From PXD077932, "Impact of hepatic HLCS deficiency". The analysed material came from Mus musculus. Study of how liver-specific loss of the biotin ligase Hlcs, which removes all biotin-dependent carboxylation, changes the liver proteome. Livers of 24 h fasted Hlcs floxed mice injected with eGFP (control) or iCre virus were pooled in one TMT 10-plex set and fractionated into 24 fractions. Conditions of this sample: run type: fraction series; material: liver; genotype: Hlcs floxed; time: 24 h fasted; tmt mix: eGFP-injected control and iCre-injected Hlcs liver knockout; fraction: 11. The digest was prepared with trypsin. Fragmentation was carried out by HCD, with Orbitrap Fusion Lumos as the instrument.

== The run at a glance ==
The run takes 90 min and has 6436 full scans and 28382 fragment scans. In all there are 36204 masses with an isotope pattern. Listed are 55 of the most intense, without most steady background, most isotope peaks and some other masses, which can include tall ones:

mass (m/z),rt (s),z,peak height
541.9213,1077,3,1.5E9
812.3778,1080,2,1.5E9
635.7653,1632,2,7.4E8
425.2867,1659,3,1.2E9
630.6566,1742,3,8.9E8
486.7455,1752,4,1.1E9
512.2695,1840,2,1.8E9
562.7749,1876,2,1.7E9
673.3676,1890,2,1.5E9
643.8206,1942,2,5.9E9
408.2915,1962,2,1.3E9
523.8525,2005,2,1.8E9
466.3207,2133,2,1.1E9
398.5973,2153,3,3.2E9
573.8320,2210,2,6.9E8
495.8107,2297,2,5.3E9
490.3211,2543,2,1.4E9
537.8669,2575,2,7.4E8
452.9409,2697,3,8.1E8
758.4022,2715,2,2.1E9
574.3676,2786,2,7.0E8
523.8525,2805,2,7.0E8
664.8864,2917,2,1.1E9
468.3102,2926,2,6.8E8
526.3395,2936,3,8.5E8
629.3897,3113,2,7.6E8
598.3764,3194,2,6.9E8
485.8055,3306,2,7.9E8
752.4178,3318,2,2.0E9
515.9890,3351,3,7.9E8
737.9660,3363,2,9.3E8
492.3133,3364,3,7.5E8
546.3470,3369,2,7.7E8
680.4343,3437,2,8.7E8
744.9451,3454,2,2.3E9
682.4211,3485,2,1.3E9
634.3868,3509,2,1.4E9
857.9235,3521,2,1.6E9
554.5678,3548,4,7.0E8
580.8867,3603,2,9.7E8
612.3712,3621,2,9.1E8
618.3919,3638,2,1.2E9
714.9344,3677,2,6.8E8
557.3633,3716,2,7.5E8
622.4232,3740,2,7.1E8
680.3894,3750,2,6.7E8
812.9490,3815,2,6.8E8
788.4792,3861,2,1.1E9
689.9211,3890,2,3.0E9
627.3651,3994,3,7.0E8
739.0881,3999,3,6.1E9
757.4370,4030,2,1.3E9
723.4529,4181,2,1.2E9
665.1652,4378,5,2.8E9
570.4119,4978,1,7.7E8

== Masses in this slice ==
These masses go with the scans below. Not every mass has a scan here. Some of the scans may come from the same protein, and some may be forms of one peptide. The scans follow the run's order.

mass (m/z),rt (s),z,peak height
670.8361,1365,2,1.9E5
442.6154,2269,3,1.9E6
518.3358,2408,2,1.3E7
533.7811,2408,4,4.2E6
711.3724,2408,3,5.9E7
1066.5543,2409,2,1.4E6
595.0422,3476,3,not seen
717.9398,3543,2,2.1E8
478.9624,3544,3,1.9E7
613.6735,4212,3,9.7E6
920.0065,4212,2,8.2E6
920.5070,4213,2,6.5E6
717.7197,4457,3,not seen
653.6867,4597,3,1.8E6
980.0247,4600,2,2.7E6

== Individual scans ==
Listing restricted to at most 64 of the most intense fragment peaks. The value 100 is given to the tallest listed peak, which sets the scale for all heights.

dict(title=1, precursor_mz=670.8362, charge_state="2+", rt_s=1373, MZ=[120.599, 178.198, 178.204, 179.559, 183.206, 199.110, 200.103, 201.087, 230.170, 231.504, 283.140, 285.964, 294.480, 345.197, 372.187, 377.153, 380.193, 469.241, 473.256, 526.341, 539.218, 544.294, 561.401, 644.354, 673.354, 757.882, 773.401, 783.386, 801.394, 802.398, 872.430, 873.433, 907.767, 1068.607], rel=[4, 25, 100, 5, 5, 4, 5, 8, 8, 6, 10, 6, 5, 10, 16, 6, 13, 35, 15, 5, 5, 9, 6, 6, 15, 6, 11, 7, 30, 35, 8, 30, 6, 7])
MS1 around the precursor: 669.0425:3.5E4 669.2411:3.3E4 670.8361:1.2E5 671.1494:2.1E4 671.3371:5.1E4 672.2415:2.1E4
Peak assignments: y4 = 372.187 | y5 +P = 469.241 | b1 +[TMT6plex]-D = 345.197 | b2 +Q = 473.256 | b3 +A = 544.294 | b5 +QE = 801.394 | b6 +A = 872.430 | y2-H2O = 200.103 | y2-NH3 = 201.087 | b5-H2O = 783.386 | a5 = 773.401 | int(PGQ) = 283.140 | int(PPGQ) = 380.193 | cleaved tag = 230.170
Proposed peptide: [TMT6plex]-DQAQEAPPGQA
Chance of being right: 99%
Alternatives: -
Source protein: Dipeptidyl peptidase 3 (Dpp3, Q99KK7) (or a close relative)

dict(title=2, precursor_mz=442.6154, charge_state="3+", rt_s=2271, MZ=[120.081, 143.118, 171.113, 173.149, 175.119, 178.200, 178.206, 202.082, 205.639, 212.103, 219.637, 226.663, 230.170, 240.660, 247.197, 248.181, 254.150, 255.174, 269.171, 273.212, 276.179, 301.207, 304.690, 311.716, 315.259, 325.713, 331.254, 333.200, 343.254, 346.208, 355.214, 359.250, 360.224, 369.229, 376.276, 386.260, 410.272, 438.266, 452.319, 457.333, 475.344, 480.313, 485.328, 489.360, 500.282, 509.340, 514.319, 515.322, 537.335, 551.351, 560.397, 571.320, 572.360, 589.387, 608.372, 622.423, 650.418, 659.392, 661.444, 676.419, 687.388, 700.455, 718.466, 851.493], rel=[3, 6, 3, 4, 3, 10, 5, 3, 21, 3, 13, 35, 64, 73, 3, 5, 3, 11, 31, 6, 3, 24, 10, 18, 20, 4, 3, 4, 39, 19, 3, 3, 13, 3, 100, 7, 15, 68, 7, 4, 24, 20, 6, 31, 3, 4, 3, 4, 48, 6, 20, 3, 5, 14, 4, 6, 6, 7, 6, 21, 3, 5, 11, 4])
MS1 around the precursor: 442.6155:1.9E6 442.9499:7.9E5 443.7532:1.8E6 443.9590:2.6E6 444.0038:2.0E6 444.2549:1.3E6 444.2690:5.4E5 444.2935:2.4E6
Peak assignments: y1 +K[TMT6plex] = 376.276 | y2 +V = 475.344 | y3 +N = 589.387 | y4 +S = 676.419 | b1 +[TMT6plex]-I = 343.254 | b2 +H = 480.313 | b2++ = 240.660 | b3 +G = 537.335 | b3++ = 269.171 | b4 +L = 650.418 | b4++ = 325.713 | b5++ +S = 369.229 | b6 +N = 851.493 | y1-NH3 = 359.250 | y2-H2O = 457.333 | y3-NH3 = 572.360 | y4-NH3 = 659.392 | b5-H2O++ = 360.224 | a1 = 315.259 | a2 = 452.319 | a3 = 509.340 | a4 = 622.423 | int(GL-CO) = 143.118 | int(GL) = 171.113 | int(SN) = 202.082 | cleaved tag = 230.170
Proposed peptide: [TMT6plex]-IHGLSNVK[TMT6plex]
Chance of being right: 99%
Alternatives: -
Source protein: Isocitrate dehydrogenase [NADP], mitochondrial (Idh2, P54071)

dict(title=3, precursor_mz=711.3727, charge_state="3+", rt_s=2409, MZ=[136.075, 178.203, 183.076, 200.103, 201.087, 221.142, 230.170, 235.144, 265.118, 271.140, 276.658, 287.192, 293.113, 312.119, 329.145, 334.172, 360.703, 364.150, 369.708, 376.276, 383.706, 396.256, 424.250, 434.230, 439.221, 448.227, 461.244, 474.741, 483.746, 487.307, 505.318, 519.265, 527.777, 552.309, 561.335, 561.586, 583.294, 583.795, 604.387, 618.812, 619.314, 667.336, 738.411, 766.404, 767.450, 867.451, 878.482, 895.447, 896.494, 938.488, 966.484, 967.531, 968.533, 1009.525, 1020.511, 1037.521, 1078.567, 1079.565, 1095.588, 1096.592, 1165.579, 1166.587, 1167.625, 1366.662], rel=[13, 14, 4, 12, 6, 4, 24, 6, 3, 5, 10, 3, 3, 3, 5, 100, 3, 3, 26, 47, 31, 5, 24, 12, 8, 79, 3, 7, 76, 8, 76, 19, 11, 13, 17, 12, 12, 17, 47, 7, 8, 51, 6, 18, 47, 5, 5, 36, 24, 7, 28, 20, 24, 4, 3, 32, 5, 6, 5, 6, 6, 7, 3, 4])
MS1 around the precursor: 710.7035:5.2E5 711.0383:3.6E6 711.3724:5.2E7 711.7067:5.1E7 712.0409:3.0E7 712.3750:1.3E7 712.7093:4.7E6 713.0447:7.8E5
Peak assignments: y1 +K[TMT6plex] = 376.276 | y2 +E = 505.318 | y3 +V = 604.387 | y4 +Y = 767.450 | y5 +E = 896.494 | y6 +A = 967.531 | y7 +Q = 1095.588 | b1 +[TMT6plex]-G = 287.192 | b2 +H = 424.250 | b3 +Q = 552.309 | b3++ = 276.658 | b4 +D = 667.336 | b4++ = 334.172 | b5 +V = 766.404 | b5++ = 383.706 | b6 +E = 895.447 | b6++ = 448.227 | b7 +A = 966.484 | b7++ = 483.746 | b8 +A = 1037.521 | b8++ = 519.265 | b9 +Q = 1165.579 | b9++ = 583.294 | b10++ +A = 618.812 | y2-H2O = 487.307 | y5-H2O = 878.482 | y7-NH3 = 1078.567 | b6-H2O++ = 439.221 | b7-H2O++ = 474.741 | a2 = 396.256 | a5 = 738.411 | a6 = 867.451 | a7 = 938.488 | a8 = 1009.525 | int(EA-H2O) = 183.076 | int(AQ) = 200.103 | int(EA) = 201.087 | int(EY-CO) = 265.118 | int(AAQ) = 271.140 | int(EY) = 293.113 | int(QAE) = 329.145 | int(AEY) = 364.150 | immonium Y = 136.075 | cleaved tag = 230.170 | b10++ M+1 = 619.314 | y6 M+1 = 968.533 | y7-NH3 M+1 = 1079.565 | y7 M+1 = 1096.592 | b9 M+1 = 1166.587
Proposed peptide: [TMT6plex]-GHQDVEAAQAEYVEK[TMT6plex]
Chance of being right: 99%
Alternatives: -
Source protein: Propionyl-CoA carboxylase beta chain, mitochondrial (Pccb, Q99MN9)

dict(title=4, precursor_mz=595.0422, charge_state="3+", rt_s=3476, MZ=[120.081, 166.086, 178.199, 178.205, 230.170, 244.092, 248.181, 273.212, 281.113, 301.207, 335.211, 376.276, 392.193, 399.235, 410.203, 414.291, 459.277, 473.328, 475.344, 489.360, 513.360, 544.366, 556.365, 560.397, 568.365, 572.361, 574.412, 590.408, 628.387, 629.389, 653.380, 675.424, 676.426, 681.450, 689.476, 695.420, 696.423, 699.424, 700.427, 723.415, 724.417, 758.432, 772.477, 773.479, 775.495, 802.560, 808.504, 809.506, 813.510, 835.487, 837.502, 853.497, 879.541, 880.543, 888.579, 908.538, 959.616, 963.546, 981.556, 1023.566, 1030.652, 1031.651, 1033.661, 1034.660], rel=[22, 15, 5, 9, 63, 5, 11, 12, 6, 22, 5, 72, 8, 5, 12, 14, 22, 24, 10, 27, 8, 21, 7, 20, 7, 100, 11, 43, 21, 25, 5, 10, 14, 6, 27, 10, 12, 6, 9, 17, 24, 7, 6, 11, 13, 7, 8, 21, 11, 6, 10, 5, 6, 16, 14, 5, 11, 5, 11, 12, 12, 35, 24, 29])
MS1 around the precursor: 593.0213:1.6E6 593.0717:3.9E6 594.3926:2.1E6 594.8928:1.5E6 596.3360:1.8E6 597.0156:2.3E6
Peak assignments: y1 +K[TMT6plex] = 376.276 | y2 +I = 489.360 | y3 +T = 590.408 | y4 +V = 689.476 | y5 +I = 802.560 | b1 +[TMT6plex]-A = 301.207 | b3 +TG = 459.277 | b4 +L = 572.361 | b7 +PPS = 853.497 | b8 +Q = 981.556 | b7-H2O = 835.487 | b8-H2O = 963.546 | a1 = 273.212 | a4 = 544.366 | int(PPSQ) = 410.203 | cleaved tag = 230.170
Proposed peptide: [TMT6plex]-ATGLPPSQIVTIK[TMT6plex]
Chance of being right: 99%
Alternatives: -
Source protein: Acyl-coenzyme A amino acid N-acyltransferase 1 (Acnat1, A2AKK5) (or a close relative)

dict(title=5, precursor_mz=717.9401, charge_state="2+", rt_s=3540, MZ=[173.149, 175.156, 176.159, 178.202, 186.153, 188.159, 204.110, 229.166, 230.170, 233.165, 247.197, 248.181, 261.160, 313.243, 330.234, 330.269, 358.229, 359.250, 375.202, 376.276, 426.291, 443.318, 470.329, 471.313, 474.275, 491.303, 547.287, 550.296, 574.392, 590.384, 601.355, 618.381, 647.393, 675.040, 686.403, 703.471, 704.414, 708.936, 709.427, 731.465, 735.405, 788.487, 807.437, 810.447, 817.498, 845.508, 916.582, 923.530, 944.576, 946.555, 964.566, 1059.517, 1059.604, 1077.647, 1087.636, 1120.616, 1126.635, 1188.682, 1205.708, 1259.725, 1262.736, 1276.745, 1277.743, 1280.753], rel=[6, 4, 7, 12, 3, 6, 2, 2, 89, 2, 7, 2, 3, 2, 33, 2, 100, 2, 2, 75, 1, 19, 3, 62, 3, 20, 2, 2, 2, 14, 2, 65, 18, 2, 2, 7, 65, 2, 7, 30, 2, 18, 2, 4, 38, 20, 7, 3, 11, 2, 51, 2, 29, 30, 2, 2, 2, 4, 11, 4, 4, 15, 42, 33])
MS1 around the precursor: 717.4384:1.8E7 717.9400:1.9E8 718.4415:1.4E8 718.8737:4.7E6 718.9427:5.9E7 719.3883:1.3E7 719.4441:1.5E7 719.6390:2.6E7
Peak assignments: y1 +K[TMT6plex] = 376.276 | y2 +D = 491.303 | y4 +GV = 647.393 | y5 +G = 704.414 | y6 +L = 817.498 | y7 +F = 964.566 | y8 +I = 1077.647 | b1 +[TMT6plex]-Q = 358.229 | b2 +I = 471.313 | b3 +F = 618.381 | b4 +L = 731.465 | b5 +G = 788.487 | b6 +G = 845.508 | b7 +V = 944.576 | b8 +D = 1059.604 | y1-NH3 = 359.250 | y2-NH3 = 474.275 | y5-H2O = 686.403 | y7-H2O = 946.555 | b3-NH3 = 601.355 | a1 = 330.234 | a2 = 443.318 | a3 = 590.384 | a4 = 703.471 | a7 = 916.582 | precursor-H2O++ = 708.936 | precursor-NH3++ = 709.427 | int(IF-CO) = 233.165 | int(IF) = 261.160 | int(FLGG) = 375.202 | cleaved tag = 230.170
Proposed peptide: [TMT6plex]-QIFLGGVDK[TMT6plex]
Chance of being right: 99%
Alternatives: -
Source protein: ADP/ATP translocase 2 (Slc25a5, P51881)

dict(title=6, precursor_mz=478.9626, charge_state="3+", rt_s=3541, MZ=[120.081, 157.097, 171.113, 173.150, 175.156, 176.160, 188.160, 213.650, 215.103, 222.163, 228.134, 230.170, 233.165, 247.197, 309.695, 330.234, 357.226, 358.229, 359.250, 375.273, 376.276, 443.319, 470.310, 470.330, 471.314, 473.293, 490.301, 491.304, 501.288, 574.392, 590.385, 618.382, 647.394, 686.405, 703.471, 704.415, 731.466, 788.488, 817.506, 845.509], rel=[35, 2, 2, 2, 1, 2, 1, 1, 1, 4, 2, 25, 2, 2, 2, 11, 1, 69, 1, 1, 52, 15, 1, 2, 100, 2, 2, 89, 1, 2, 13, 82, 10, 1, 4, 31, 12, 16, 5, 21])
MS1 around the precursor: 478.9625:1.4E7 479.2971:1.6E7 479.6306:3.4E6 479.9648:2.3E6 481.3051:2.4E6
Same neutral mass as scan 5, at another charge and at about the same time. Shared peaks include that scan's b4, b5, b6, y1, y2, y4, y5 and y6.
Peak assignments: y1 +K[TMT6plex] = 376.276 | y2 +D = 491.304 | y4 +GV = 647.394 | y5 +G = 704.415 | y6 +L = 817.506 | b1 +[TMT6plex]-Q = 358.229 | b2 +I = 471.314 | b3 +F = 618.382 | b4 +L = 731.466 | b5 +G = 788.488 | b6 +G = 845.509 | y1-NH3 = 359.250 | y2-H2O = 473.293 | y5-H2O = 686.405 | a1 = 330.234 | a2 = 443.319 | a3 = 590.385 | a4 = 703.471 | int(GV) = 157.097 | int(LG) = 171.113 | int(VD) = 215.103 | int(LGG) = 228.134 | immonium F = 120.081 | cleaved tag = 230.170
Proposed peptide: [TMT6plex]-QIFLGGVDK[TMT6plex]
Chance of being right: 99%
Alternatives: -
Source protein: ADP/ATP translocase 2 (Slc25a5, P51881)

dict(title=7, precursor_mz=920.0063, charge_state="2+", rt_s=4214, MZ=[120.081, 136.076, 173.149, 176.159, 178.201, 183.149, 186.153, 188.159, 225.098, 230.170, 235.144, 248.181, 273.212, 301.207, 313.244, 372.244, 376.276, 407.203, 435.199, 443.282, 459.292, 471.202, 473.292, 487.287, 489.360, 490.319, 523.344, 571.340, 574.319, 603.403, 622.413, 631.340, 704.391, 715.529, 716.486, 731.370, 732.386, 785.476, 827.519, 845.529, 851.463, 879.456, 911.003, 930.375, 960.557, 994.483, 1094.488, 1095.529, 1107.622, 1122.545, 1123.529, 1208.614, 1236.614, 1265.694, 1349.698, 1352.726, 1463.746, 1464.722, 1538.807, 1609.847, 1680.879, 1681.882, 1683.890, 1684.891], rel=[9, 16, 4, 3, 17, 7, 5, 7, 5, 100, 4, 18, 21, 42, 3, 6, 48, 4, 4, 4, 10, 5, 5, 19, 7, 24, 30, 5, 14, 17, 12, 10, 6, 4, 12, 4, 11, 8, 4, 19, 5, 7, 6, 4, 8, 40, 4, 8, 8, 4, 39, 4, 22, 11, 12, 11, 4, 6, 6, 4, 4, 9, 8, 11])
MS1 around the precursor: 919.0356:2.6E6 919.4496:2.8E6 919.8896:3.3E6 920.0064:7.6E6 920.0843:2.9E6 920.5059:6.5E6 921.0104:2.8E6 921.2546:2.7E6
Peak assignments: y1 +K[TMT6plex] = 376.276 | y2 +N = 490.319 | y3 +L = 603.403 | y4 +L = 716.486 | y5 +E = 845.529 | y6 +D = 960.557 | y7 +F = 1107.622 | y9 +GT = 1265.694 | y10 +S = 1352.726 | y11 +W = 1538.807 | b1 +[TMT6plex]-A = 301.207 | b2 +W = 487.287 | b3 +S = 574.319 | b4 +G = 631.340 | b5 +T = 732.386 | b6 +F = 879.456 | b7 +D = 994.483 | b8 +E = 1123.529 | b9 +L = 1236.614 | b10 +L = 1349.698 | b11 +N = 1463.746 | y2-NH3 = 473.292 | y5-H2O = 827.519 | a1 = 273.212 | a2 = 459.292 | a5 = 704.391 | a6 = 851.463 | a8 = 1095.529 | a9 = 1208.614 | precursor-H2O++ = 911.003 | immonium F = 120.081 | cleaved tag = 230.170
Proposed peptide: [TMT6plex]-AWSGTFDELLNK[TMT6plex]
Chance of being right: 99%
Alternatives: -
Source protein: Cationic amino acid transporter 2 (Slc7a2, P18581)

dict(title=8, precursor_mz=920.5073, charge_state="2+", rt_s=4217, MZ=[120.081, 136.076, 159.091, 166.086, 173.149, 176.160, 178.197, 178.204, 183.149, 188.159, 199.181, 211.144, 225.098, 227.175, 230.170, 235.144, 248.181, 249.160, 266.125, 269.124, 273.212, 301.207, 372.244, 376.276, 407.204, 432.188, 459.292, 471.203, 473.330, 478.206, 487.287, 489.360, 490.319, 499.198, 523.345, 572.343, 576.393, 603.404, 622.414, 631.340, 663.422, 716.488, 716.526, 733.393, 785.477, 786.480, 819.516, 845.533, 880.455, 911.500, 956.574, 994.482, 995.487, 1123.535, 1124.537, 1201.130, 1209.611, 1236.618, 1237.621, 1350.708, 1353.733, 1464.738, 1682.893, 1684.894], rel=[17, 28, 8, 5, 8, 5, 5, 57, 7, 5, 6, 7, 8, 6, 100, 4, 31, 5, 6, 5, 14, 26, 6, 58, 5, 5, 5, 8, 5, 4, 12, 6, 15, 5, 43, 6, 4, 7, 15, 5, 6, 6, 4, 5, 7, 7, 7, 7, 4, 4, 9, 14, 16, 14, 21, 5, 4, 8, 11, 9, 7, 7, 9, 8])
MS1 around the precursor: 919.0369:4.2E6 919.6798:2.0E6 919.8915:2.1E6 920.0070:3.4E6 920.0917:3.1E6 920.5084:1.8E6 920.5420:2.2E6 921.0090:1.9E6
Peak assignments: y1 +K[TMT6plex] = 376.276 | y2 +N = 490.319 | y3 +L = 603.404 | y4 +L = 716.488 | y5 +E = 845.533 | b1 +[TMT6plex]-A = 301.207 | b2 +W = 487.287 | b4 +SG = 631.340 | b7 +TFD = 994.482 | b8 +E = 1123.535 | b9 +L = 1236.618 | a1 = 273.212 | a2 = 459.292 | precursor-NH3++ = 911.500 | int(WSGT) = 432.188 | immonium F = 120.081 | immonium W = 159.091 | cleaved tag = 230.170 | b7 M+1 = 995.487 | b8 M+1 = 1124.537 | b9 M+1 = 1237.621
Proposed peptide: [TMT6plex]-AWSGTFDELLNK[TMT6plex] isolated at M+1
Chance of being right: 99%
Alternatives: -
Source protein: Cationic amino acid transporter 2 (Slc7a2, P18581)

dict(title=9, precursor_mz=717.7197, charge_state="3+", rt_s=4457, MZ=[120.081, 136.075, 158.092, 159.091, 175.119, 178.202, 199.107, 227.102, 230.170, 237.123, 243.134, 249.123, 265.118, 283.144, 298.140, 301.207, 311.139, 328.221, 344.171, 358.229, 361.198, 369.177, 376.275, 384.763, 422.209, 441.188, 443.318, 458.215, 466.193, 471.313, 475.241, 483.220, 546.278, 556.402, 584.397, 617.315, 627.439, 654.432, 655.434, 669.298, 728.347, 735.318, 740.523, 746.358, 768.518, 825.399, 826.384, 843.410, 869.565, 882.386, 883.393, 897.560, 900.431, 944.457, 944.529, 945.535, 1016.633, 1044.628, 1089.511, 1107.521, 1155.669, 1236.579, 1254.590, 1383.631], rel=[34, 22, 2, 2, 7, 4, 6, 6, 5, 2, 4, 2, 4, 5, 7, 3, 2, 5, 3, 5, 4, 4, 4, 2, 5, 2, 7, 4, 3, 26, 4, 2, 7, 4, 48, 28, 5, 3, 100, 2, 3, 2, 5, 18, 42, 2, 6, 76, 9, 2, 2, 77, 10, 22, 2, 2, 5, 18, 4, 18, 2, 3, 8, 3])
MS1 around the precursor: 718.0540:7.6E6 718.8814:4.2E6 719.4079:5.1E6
Peak assignments: y1 +R = 175.119 | y2 +W = 361.198 | y3 +N = 475.241 | y4 +A = 546.278 | y5 +A = 617.315 | y6 +E = 746.358 | y7 +P = 843.410 | y7++ = 422.209 | y8 +T = 944.457 | y9 +Y = 1107.521 | y10 +F = 1254.590 | y11 +E = 1383.631 | b1 +[TMT6plex]-A = 301.207 | b2 +G = 358.229 | b3 +L = 471.313 | b4 +L = 584.397 | b5 +A = 655.434 | b6 +L = 768.518 | b7 +E = 897.560 | b8 +F = 1044.628 | y1-NH3 = 158.092 | y2-NH3 = 344.171 | y3-NH3 = 458.215 | y6-H2O = 728.347 | y7-H2O = 825.399 | y7-NH3 = 826.384 | y9-H2O = 1089.511 | y10-H2O = 1236.579 | a3 = 443.318 | a4 = 556.402 | a5 = 627.439 | a6 = 740.523 | a7 = 869.565 | a8 = 1016.633 | int(TP) = 199.107 | int(PE) = 227.102 | int(YT-CO) = 237.123 | int(LE) = 243.134 | int(YT) = 265.118 | int(FY-CO) = 283.144 | int(PEA) = 298.140 | int(FY) = 311.139 | int(PEAA) = 369.177 | int(PEAAN) = 483.220 | int(PEAANW) = 669.298 | immonium F = 120.081 | immonium Y = 136.075 | immonium W = 159.091 | cleaved tag = 230.170
Proposed peptide: [TMT6plex]-AGLLALEFYTPEAANWR
Chance of being right: 99%
Alternatives: -
Source protein: Dipeptidyl peptidase 3 (Dpp3, Q99KK7)

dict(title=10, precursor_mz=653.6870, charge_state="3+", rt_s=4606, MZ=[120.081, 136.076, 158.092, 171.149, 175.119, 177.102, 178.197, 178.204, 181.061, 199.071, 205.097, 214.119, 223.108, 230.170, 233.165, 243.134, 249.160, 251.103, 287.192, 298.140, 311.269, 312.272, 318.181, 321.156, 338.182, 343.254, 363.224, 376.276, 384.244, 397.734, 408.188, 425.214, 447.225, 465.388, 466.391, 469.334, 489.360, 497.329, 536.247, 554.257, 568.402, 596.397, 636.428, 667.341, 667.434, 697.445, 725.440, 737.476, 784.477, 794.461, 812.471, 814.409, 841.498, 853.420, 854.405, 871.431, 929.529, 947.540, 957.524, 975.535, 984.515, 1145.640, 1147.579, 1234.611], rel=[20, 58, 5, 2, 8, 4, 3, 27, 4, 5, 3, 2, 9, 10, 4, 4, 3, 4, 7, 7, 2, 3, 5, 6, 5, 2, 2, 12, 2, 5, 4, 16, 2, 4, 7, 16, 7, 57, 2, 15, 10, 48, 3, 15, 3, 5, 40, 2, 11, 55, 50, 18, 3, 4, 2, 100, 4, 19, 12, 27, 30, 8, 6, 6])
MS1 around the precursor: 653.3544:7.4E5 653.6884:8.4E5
Peak assignments: y1 +R = 175.119 | y2 +Y = 338.182 | y3 +S = 425.214 | y4 +E = 554.257 | y5 +I = 667.341 | y6 +F = 814.409 | y7 +G = 871.431 | y8 +I = 984.515 | y9 +Y = 1147.579 | y10 +S = 1234.611 | b1 +[TMT6plex]-G = 287.192 | b2 +P = 384.244 | b3 +I = 497.329 | b4 +V = 596.397 | b5 +E = 725.440 | b6 +S = 812.471 | b7 +Y = 975.535 | b9 +IG = 1145.640 | y1-NH3 = 158.092 | y2-NH3 = 321.156 | y3-NH3 = 408.188 | y4-H2O = 536.247 | y7-H2O = 853.420 | y7-NH3 = 854.405 | b6-H2O = 794.461 | b7-H2O = 957.524 | a3 = 469.334 | a4 = 568.402 | a5 = 697.445 | a6 = 784.477 | a7 = 947.540 | int(GF-CO) = 177.102 | int(GF) = 205.097 | int(SY-CO) = 223.108 | int(IE) = 243.134 | int(SY) = 251.103 | int(IGF) = 318.181 | int(GFIE) = 447.225 | immonium F = 120.081 | immonium Y = 136.076 | cleaved tag = 230.170
Proposed peptide: [TMT6plex]-GPIVESYIGFIESYR
Chance of being right: 99%
Alternatives: -
Source protein: Dipeptidyl peptidase 3 (Dpp3, Q99KK7)

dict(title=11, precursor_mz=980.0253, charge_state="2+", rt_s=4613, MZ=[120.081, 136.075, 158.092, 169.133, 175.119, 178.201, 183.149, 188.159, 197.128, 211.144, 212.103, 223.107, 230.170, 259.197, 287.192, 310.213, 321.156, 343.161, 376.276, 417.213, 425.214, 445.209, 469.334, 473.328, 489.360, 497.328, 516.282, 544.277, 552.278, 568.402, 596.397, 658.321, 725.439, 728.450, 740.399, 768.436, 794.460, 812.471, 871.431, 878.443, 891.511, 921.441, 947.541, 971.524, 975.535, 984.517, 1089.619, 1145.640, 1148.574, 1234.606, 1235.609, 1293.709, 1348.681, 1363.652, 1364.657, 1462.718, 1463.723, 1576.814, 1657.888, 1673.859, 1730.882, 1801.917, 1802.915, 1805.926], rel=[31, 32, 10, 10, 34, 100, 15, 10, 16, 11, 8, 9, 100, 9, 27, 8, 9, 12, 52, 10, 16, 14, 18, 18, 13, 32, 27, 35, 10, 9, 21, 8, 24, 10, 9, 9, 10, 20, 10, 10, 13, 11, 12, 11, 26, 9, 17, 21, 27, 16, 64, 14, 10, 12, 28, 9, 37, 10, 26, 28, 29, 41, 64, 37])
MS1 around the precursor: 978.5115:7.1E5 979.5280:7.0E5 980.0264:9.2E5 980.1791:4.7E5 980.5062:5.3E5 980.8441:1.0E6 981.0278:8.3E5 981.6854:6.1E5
Same neutral mass as scan 10, at another charge and at about the same time. Shared peaks include scan 10's b6, b7, b9, y1, y3, y7, y8 and y10.
Peak assignments: y1 +R = 175.119 | y3 +SY = 425.214 | y7 = 871.431 | y8 +I = 984.517 | y10 +SY = 1234.606 | y11 +E = 1363.652 | y12 +V = 1462.718 | b1 +[TMT6plex]-G = 287.192 | b3 +PI = 497.328 | b4 +V = 596.397 | b5 +E = 725.439 | b6 +S = 812.471 | b7 +Y = 975.535 | b9 +IG = 1145.640 | y1-NH3 = 158.092 | y2-NH3 = 321.156 | b6-H2O = 794.460 | a1 = 259.197 | a3 = 469.334 | a4 = 568.402 | a7 = 947.541 | int(PIV) = 310.213 | immonium F = 120.081 | immonium Y = 136.075 | cleaved tag = 230.170
Proposed peptide: [TMT6plex]-GPIVESYIGFIESYR
Chance of being right: 99%
Alternatives: -
Source protein: Dipeptidyl peptidase 3 (Dpp3, Q99KK7)

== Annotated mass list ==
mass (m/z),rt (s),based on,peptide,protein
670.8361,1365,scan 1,[TMT6plex]-DQAQEAPPGQA,Dpp3 (or a close relative)
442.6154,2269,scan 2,[TMT6plex]-IHGLSNVK[TMT6plex],Idh2
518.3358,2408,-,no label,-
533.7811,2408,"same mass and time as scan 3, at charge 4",[TMT6plex]-GHQDVEAAQAEYVEK[TMT6plex],Pccb
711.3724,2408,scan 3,[TMT6plex]-GHQDVEAAQAEYVEK[TMT6plex],Pccb
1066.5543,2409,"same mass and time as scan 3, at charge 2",[TMT6plex]-GHQDVEAAQAEYVEK[TMT6plex],Pccb
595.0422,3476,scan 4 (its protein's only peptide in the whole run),[TMT6plex]-ATGLPPSQIVTIK[TMT6plex],Acnat1 (or a close relative) (rests on one peptide)
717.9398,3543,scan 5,[TMT6plex]-QIFLGGVDK[TMT6plex],Slc25a5
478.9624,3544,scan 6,[TMT6plex]-QIFLGGVDK[TMT6plex],Slc25a5
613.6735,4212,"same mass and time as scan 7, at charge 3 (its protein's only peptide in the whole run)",[TMT6plex]-AWSGTFDELLNK[TMT6plex],Slc7a2 (rests on one peptide)
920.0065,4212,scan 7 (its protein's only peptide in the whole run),[TMT6plex]-AWSGTFDELLNK[TMT6plex],Slc7a2 (rests on one peptide)
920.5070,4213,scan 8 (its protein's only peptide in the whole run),[TMT6plex]-AWSGTFDELLNK[TMT6plex] isolated at M+1,Slc7a2 (rests on one peptide)
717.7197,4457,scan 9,[TMT6plex]-AGLLALEFYTPEAANWR,Dpp3
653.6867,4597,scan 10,[TMT6plex]-GPIVESYIGFIESYR,Dpp3
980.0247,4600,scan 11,[TMT6plex]-GPIVESYIGFIESYR,Dpp3

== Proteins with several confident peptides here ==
- Scans 1, 9, 10 and 11: 3 peptides of Dipeptidyl peptidase 3 (Dpp3, Q99KK7). These scans cover residues 305-319, 549-565 and 728-738 of its 738 residues. 1 of the peptides could also come from a close relative.